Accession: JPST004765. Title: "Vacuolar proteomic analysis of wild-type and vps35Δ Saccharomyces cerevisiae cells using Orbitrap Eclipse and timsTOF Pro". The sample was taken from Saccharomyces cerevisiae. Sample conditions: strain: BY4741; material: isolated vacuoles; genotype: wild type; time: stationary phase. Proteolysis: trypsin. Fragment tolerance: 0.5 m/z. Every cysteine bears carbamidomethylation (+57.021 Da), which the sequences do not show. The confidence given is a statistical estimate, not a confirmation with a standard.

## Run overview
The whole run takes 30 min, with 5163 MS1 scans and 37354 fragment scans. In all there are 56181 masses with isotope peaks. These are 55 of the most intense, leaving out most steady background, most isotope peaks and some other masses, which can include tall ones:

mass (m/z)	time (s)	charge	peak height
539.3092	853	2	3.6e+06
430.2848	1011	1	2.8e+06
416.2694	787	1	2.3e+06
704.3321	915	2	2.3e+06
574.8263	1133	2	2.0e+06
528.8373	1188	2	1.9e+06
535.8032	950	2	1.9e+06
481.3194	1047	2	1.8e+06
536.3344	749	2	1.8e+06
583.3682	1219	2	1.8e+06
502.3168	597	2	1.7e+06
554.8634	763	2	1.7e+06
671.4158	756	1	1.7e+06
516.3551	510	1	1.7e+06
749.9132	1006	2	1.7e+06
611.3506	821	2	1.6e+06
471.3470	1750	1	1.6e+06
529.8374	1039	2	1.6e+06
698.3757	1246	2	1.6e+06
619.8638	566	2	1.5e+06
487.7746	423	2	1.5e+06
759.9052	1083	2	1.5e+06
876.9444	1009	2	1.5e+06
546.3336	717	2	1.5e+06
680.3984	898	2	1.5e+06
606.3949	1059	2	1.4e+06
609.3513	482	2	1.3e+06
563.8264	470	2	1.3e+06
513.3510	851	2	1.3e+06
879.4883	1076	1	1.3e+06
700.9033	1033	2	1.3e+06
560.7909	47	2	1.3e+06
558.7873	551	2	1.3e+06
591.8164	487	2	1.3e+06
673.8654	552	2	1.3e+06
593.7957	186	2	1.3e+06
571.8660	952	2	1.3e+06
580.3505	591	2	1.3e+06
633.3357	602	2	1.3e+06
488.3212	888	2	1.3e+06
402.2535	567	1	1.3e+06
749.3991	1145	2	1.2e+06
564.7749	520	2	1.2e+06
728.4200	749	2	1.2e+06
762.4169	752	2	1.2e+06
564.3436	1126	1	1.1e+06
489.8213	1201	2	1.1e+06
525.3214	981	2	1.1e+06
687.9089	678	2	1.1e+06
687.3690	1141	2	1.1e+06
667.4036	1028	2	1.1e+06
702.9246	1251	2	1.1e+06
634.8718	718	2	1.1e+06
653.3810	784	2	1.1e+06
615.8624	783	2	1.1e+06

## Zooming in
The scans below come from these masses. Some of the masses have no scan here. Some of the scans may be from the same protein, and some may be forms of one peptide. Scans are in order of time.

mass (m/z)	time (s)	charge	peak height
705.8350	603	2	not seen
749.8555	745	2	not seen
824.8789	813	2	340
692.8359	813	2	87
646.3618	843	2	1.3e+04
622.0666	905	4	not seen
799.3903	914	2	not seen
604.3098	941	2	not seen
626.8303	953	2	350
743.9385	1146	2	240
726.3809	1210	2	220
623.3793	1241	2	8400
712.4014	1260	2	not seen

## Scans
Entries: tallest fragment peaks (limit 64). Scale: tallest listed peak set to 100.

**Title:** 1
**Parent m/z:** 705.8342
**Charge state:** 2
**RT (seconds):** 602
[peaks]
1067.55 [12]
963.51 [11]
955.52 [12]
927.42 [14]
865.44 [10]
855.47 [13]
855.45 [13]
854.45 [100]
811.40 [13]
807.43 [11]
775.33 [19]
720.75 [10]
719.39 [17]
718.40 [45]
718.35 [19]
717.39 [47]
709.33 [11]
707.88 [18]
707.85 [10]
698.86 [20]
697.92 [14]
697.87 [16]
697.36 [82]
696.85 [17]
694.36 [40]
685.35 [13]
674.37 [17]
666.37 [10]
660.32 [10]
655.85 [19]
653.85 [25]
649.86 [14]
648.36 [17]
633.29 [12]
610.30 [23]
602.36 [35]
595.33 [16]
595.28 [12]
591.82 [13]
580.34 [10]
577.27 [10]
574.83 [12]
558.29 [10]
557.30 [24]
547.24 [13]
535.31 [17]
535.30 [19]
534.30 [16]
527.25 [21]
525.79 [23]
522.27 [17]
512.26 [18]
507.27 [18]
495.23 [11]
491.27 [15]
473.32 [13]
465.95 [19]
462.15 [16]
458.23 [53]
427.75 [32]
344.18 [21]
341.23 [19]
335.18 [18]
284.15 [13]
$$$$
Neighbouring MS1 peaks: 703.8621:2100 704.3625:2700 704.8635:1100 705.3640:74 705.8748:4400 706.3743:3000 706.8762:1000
Potential peptides:
1. DLDNVHDENIAR (confidence 0.99)
Source protein: Uncharacterized peptidase YFR006W (YFR006W, P43590)
Fragment matches:
ion	m/z
y4+	473.32
y5+	602.36
y6+	717.39
y7+	854.45
y7++	427.75
y9+	1067.55
y9++	534.30
y10++	591.82
y11++	648.36
b3+	344.18
b4+	458.23
b5+	557.30
b6+	694.36
y3-H2O+	341.23
parent-H2O++	696.85
b5+ iso1	558.29
y6+ iso1	718.35
y7+ iso1	855.45

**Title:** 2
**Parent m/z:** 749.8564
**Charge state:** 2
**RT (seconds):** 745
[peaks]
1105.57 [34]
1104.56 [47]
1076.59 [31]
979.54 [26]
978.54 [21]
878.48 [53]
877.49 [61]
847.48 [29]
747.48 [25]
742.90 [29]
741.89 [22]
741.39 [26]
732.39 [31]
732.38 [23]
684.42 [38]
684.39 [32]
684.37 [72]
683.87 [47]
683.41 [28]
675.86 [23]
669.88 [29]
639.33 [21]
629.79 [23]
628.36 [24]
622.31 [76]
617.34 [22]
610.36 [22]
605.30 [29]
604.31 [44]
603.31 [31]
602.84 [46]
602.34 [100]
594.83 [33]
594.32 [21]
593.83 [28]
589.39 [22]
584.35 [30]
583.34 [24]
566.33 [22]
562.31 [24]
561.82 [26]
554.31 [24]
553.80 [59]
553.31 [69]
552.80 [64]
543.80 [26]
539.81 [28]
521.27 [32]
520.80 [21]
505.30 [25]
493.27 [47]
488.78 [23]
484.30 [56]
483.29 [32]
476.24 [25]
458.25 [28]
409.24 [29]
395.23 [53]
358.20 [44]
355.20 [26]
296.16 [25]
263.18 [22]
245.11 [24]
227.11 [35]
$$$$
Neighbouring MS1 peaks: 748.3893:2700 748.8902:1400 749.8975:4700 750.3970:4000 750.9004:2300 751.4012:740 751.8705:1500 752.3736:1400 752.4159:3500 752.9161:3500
Potential peptides:
1. EDLYTKPEQVYN (confidence 0.99)
Source protein: Fructose-bisphosphate aldolase (FBA1, P14540)
Fragment matches:
ion	m/z
y2+	296.16
y3+	395.23
y7+	877.49
y8+	978.54
b2+	245.11
b3+	358.20
b4+	521.27
b5+	622.31
b7+	847.48
b8++	488.78
b9+	1104.56
b9++	552.80
b10++	602.34
b11++	683.87
y4-H2O+	505.30
b2-H2O+	227.11
b5-H2O+	604.31
a4+	493.27
a5+	594.32
b6-H2O+ or y6-NH3+	732.38
b9+ iso1	1105.57

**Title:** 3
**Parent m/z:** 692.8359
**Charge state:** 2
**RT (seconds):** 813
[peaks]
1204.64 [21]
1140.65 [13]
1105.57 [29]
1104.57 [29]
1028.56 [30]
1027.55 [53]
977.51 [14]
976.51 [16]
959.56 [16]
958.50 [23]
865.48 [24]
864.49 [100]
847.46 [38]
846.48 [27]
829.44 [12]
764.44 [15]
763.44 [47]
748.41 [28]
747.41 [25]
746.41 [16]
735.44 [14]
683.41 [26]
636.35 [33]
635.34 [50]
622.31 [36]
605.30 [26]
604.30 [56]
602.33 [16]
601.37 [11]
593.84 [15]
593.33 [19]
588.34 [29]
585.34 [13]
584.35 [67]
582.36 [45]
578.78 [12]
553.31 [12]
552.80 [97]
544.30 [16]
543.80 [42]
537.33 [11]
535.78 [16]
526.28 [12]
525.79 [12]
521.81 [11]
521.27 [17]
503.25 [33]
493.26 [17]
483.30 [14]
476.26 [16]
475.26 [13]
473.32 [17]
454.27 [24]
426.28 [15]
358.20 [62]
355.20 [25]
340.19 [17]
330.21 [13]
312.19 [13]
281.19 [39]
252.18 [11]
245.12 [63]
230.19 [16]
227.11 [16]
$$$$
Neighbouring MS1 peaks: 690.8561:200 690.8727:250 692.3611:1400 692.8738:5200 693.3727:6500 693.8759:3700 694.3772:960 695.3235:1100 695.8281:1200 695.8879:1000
Relative to scan 2, this peptide measures about 114.04 Da lighter. Shared peaks include scan 2's b2+, b3+, b4+, b5+, b7+, b9+ and b9++. Shifted by that mass: that scan's y3+ to 281.19 (y2+ here), y7+ to 763.44 (y6+ here), y8+ to 864.49 (y7+ here).
Potential peptides:
1. EDLYTKPEQVY (confidence 0.99)
Source protein: Fructose-bisphosphate aldolase (FBA1, P14540)
Fragment matches:
ion	m/z
y2+	281.19
y5+	635.34
y6+	763.44
y7+	864.49
y8+	1027.55
y9+	1140.65
b2+	245.12
b3+	358.20
b4+	521.27
b5+	622.31
b7+	847.46
b8+	976.51
b9+	1104.57
b9++	552.80
y6-NH3+	746.41
y7-H2O+	846.48
b2-H2O+	227.11
b3-H2O+	340.19
b4-H2O+	503.25
b5-H2O+	604.30
b7-H2O+	829.44
b8-H2O+	958.50
a3+	330.21
a4+	493.26
b5-H2O+ iso1	605.30
y6+ iso1	764.44
y7+ iso1	865.48
b8-H2O+ iso1	959.56
y8+ iso1	1028.56

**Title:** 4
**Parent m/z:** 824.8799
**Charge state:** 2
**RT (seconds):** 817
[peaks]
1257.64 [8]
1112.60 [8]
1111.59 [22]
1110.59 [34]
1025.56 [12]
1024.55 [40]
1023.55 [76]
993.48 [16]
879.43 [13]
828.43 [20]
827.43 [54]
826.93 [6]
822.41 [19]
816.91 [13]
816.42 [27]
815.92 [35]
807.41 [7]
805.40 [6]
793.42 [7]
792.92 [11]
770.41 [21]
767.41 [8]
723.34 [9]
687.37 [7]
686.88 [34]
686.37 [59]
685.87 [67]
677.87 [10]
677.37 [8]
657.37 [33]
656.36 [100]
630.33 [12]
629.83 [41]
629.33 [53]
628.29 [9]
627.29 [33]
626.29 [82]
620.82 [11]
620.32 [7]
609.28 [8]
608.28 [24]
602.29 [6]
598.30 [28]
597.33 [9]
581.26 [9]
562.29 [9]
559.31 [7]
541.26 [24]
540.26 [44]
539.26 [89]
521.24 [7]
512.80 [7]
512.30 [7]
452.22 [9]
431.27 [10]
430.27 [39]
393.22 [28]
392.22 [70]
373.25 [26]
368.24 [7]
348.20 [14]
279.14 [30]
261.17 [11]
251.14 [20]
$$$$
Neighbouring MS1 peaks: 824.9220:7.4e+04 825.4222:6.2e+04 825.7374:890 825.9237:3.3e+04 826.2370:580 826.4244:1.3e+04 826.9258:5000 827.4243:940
Potential peptides:
1. DYIM(+15.99)SPVGNPEGPEK (confidence 0.99)
Source protein: Fructose-bisphosphate aldolase (FBA1, P14540)
Fragment matches:
ion	m/z
y3+	373.25
y4+	430.27
y5+	559.31
y6+	656.36
y7+	770.41
y8+	827.43
y10+	1023.55
y10++	512.30
y11+	1110.59
y12+	1257.64
y12++	629.33
y13++	685.87
y14++	767.41
b2+	279.14
b3+	392.22
b4+	539.26
b5+	626.29
b6+	723.34
b7+	822.41
b8+	879.43
b9+	993.48
y12-H2O++	620.32
b2-H2O+	261.17
b4-H2O+	521.24
b5-H2O+	608.28
b7-NH3+	805.40
a2+	251.14
a5+	598.30
parent-H2O++	815.92
y4+ iso1	431.27
b5-H2O+ iso1	609.28
b5+ iso1	627.29
y6+ iso1	657.37
y8+ iso1	828.43
y10+ iso1	1024.55
y11+ iso1	1111.59

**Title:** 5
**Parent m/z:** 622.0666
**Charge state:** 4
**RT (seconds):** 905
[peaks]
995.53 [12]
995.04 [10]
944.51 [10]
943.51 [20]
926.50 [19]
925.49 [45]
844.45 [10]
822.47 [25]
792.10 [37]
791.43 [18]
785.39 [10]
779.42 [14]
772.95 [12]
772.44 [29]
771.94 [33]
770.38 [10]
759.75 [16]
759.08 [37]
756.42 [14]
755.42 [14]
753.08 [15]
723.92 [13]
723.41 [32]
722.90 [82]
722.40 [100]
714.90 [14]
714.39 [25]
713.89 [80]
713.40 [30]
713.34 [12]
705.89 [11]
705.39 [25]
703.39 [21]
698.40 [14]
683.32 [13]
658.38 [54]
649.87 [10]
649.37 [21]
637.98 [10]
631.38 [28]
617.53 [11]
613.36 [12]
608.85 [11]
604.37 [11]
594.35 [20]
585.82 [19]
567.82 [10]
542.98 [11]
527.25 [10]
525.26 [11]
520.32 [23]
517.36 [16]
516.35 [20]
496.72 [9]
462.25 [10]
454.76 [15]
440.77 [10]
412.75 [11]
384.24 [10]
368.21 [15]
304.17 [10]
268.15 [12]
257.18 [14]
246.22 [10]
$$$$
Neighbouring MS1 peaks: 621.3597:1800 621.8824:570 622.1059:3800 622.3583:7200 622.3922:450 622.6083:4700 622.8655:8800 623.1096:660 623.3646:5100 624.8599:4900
Potential peptides:
1. LVFHGGSGSTVQEFHTGIDNGVVK (confidence 0.99)
Source protein: Fructose-bisphosphate aldolase (FBA1, P14540)
Fragment matches:
ion	m/z
y2+	246.22
y5+	516.35
y6+	631.38
y12++	658.38
y13++	722.40
y14++	771.94
y15++	822.47
y20++	995.04
b7+	698.40
b8+	755.42
b10+	943.51
b12++	585.82
b10-H2O+	925.49
b10-H2O+ iso1	926.50
b10+ iso1	944.51

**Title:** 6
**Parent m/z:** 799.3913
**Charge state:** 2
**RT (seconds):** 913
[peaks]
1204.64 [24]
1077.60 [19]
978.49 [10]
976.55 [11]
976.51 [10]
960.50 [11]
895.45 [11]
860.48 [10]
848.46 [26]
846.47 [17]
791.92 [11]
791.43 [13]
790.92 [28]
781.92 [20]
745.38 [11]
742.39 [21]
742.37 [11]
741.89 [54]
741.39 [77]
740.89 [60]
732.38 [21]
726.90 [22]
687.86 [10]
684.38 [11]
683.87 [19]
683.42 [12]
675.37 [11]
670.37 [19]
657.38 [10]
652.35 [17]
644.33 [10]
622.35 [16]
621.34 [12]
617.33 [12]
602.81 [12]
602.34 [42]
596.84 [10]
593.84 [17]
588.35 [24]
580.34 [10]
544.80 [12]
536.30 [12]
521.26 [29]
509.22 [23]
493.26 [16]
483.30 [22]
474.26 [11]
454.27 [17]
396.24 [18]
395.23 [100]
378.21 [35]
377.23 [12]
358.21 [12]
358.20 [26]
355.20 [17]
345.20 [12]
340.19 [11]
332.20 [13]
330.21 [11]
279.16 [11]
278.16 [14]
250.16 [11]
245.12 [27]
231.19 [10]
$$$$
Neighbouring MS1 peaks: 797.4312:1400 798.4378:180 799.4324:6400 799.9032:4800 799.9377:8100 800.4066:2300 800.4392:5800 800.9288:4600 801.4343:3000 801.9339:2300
Compared with scan 2, the neutral mass is about 99.07 Da heavier. The peaks in common include that scan's b2+, b3+, b4+ and b10++. Moved by the same mass: that scan's y2+ to 395.23 (y3+ here), y7+ to 976.55 (y8+ here), y8+ to 1077.60 (y9+ here).
Potential peptides:
1. EDLYTKPEQVYNV (confidence 0.99)
Source protein: Fructose-bisphosphate aldolase (FBA1, P14540)
Fragment matches:
ion	m/z
y3+	395.23
y7+	848.46
y8+	976.55
y9+	1077.60
b2+	245.12
b3+	358.20
b4+	521.26
b10++	602.34
b12++	740.89
y3-H2O+	377.23
y3-NH3+	378.21
b3-H2O+	340.19
b6-H2O+	732.38
a3+	330.21
a4+	493.26
b5+ or y5+	622.35
y3+ iso1	396.24

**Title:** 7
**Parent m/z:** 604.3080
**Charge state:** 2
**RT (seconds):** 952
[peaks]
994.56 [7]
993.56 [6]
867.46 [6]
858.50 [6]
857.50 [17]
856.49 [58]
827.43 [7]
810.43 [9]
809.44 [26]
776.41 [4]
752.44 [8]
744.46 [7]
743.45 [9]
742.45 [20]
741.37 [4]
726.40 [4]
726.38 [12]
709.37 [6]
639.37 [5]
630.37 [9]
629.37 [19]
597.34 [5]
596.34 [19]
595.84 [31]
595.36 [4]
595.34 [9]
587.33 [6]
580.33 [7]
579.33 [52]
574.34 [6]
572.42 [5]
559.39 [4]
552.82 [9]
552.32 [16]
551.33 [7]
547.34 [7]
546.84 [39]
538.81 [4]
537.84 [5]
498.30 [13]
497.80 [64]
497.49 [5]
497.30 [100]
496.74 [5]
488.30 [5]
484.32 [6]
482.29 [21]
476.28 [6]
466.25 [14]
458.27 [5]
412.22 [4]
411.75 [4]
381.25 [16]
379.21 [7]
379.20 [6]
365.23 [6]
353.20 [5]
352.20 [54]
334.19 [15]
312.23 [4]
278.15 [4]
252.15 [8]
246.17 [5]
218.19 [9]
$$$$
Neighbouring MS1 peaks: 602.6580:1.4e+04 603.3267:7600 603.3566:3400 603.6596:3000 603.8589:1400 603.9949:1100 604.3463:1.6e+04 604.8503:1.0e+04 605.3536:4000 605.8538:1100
Potential peptides:
1. DVHNLFTYAK (confidence 0.99)
Source protein: Fructose-bisphosphate aldolase (FBA1, P14540)
Fragment matches:
ion	m/z
y2+	218.19
y3+	381.25
y4+	482.29
y5+	629.37
y6+	742.45
y7+	856.49
y8+	993.56
y8++	497.30
y9++	546.84
b3+	352.20
b4+	466.25
b5+	579.33
b6+	726.38
b7+	827.43
b3-H2O+	334.19
b6-NH3+	709.37
b7-H2O+	809.44
a5+	551.33
parent-H2O++	595.34
b3+ iso1	353.20
b5+ iso1	580.33
y5+ iso1	630.37
y6+ iso1	743.45
y7+ iso1	857.50

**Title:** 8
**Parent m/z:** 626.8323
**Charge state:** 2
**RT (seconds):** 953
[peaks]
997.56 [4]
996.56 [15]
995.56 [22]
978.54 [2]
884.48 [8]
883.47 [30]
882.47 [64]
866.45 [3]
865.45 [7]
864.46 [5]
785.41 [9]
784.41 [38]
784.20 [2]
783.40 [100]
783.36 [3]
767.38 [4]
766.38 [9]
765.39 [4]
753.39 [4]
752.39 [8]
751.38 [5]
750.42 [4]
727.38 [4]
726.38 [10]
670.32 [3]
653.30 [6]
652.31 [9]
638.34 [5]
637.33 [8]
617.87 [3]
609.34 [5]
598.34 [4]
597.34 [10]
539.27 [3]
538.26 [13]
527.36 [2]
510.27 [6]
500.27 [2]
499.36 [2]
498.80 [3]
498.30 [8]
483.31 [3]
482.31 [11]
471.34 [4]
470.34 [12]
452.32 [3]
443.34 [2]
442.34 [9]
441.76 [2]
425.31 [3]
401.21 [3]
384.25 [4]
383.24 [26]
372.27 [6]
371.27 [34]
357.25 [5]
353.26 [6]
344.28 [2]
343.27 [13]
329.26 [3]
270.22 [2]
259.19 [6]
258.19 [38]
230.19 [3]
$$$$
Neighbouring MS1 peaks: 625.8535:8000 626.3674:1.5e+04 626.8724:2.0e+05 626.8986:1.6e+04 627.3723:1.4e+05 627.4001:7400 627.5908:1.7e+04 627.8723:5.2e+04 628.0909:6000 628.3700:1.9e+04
Potential peptides:
1. TGVIVGEDVHNL (confidence 0.99)
Source protein: Fructose-bisphosphate aldolase (FBA1, P14540)
Fragment matches:
ion	m/z
y3+	383.24
y4+	482.31
y5+	597.34
y6+	726.38
y7+	783.40
y8+	882.47
y8++	441.76
y9+	995.56
y9++	498.30
b3+	258.19
b4+	371.27
b5+	470.34
b6+	527.36
y7-H2O+	765.39
y7-NH3+	766.38
y8-H2O+	864.46
y8-NH3+	865.45
y9-NH3+	978.54
b4-H2O+	353.26
b5-H2O+	452.32
a3+	230.19
a4+	343.27
a5+	442.34
parent-H2O++	617.87
b4+ iso1	372.27
y3+ iso1	384.25
b5+ iso1	471.34
y4+ iso1	483.31
y5+ iso1	598.34
y6+ iso1	727.38
y7-NH3+ iso1	767.38
y8-NH3+ iso1	866.45
y8+ iso1	883.47
y9+ iso1	996.56

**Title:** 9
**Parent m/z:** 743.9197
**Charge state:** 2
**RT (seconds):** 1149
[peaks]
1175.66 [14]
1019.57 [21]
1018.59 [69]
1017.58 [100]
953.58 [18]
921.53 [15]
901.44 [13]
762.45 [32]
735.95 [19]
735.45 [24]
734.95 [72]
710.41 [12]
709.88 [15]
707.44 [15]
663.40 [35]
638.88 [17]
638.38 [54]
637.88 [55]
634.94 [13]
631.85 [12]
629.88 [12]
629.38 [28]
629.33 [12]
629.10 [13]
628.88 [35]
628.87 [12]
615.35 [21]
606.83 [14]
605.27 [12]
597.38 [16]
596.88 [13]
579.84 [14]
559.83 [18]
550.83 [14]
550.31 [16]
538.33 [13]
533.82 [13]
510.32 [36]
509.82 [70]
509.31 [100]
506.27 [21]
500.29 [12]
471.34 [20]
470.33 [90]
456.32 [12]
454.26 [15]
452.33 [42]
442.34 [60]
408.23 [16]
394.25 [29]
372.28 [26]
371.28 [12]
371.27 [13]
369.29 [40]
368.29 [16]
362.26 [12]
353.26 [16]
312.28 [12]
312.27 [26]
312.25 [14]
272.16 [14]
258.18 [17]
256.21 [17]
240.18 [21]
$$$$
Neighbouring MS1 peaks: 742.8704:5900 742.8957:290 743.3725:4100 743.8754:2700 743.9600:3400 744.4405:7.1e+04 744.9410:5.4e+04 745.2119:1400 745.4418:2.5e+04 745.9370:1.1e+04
Potential peptides:
1. VIVGTPGTVLDLM(+15.99)R (confidence 0.99)
Source protein: ATP-dependent RNA helicase DBP5 (DBP5, P20449)
Fragment matches:
ion	m/z
y4+	550.31
y5+	663.40
y6+	762.45
y9+	1017.58
y9++	509.31
y10++	559.83
y11+	1175.66
y12++	637.88
b3+	312.27
b4+	369.29
b5+	470.33
b5-H2O+	452.33
b8-H2O+	707.44
a5+	442.34
parent-H2O++	734.95
b5+ iso1	471.34
y9+ iso1	1018.59

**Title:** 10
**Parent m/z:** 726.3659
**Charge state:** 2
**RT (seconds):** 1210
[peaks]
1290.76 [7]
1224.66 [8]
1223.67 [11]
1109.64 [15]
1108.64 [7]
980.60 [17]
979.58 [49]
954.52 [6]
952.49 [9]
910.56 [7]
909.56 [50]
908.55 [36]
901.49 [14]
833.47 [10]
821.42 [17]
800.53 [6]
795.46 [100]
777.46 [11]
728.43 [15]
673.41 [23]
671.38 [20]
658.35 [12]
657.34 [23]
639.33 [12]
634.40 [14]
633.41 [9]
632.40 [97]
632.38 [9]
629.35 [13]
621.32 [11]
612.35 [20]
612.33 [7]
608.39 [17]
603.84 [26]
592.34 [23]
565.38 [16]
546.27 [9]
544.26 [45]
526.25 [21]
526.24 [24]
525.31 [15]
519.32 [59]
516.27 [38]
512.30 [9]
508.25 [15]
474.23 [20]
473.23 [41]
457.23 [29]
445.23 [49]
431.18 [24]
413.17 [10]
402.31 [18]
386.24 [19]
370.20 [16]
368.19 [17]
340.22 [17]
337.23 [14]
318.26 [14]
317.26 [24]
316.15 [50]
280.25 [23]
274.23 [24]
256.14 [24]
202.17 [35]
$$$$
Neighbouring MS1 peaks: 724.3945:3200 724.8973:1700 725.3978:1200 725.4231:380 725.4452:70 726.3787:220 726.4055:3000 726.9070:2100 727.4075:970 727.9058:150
Potential peptides:
1. DIDEALYISDLGK (confidence 0.99)
Source protein: Uncharacterized peptidase YFR006W (YFR006W, P43590)
Fragment matches:
ion	m/z
y3+	317.26
y5+	519.32
y6+	632.40
y7+	795.46
y8+	908.55
y9+	979.58
y10+	1108.64
y11+	1223.67
y11++	612.35
b4+	473.23
b5+	544.26
b6+	657.34
y7-H2O+	777.46
b5-H2O+	526.24
b6-H2O+	639.33
a3+	316.15
a4+	445.23
a5+	516.27
a6+	629.35
y6+ iso1	633.41
b6+ iso1	658.35
y9+ iso1	980.60
y11+ iso1	1224.66

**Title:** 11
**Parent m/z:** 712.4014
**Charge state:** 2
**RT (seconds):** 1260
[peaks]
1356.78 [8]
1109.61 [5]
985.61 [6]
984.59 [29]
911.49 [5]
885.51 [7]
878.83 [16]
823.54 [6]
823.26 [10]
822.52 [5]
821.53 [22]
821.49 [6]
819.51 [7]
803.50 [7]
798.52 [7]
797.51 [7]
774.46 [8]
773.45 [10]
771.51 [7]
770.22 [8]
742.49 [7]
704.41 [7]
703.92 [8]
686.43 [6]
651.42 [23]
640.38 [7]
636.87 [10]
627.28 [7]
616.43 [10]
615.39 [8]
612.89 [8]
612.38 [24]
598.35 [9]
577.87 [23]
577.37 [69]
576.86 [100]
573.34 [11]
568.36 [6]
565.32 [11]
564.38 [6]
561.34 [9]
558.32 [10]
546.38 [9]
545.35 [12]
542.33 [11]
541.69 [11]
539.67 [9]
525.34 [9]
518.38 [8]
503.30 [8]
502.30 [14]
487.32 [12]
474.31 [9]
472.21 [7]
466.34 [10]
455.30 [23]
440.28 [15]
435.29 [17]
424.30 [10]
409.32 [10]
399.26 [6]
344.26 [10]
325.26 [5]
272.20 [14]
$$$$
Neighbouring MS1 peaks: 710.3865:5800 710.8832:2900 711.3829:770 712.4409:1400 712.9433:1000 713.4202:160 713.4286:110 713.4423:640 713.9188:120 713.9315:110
Potential peptides:
1. SIAPAYGIPVVLHS (confidence 0.85)
Source protein: Fructose-bisphosphate aldolase (FBA1, P14540)
Fragment matches:
ion	m/z
y4+	455.30
y6+	651.42
y8+	821.53
y9+	984.59
y11++	576.86
y12++	612.38
b3+	272.20
b5+	440.28
b8+	773.45
y8-H2O+	803.50
y8+ iso1	822.52
y9+ iso1	985.61

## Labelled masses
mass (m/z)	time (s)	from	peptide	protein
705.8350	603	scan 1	DLDNVHDENIAR	YFR006W
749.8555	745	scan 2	EDLYTKPEQVYN	FBA1
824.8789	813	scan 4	DYIM(+15.99)SPVGNPEGPEK	FBA1
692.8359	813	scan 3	EDLYTKPEQVY	FBA1
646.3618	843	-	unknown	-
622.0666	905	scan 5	LVFHGGSGSTVQEFHTGIDNGVVK	FBA1
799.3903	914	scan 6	EDLYTKPEQVYNV	FBA1
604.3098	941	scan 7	DVHNLFTYAK	FBA1
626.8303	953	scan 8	TGVIVGEDVHNL	FBA1
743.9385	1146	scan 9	VIVGTPGTVLDLM(+15.99)R	DBP5
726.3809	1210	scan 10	DIDEALYISDLGK	YFR006W
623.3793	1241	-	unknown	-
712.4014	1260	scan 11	SIAPAYGIPVVLHS	FBA1

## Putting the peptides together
- Scans 1 and 10: 2 peptides of Uncharacterized peptidase YFR006W (YFR006W, P43590). These scans cover residues 175-187 and 201-212 of its 535 residues.
- Scans 2, 3, 4, 5, 6, 7, 8 and 11: 8 peptides of Fructose-bisphosphate aldolase (FBA1, P14540). These scans cover residues 11-27, 96-109, 194-206, 262-285 and 309-323 of its 359 residues.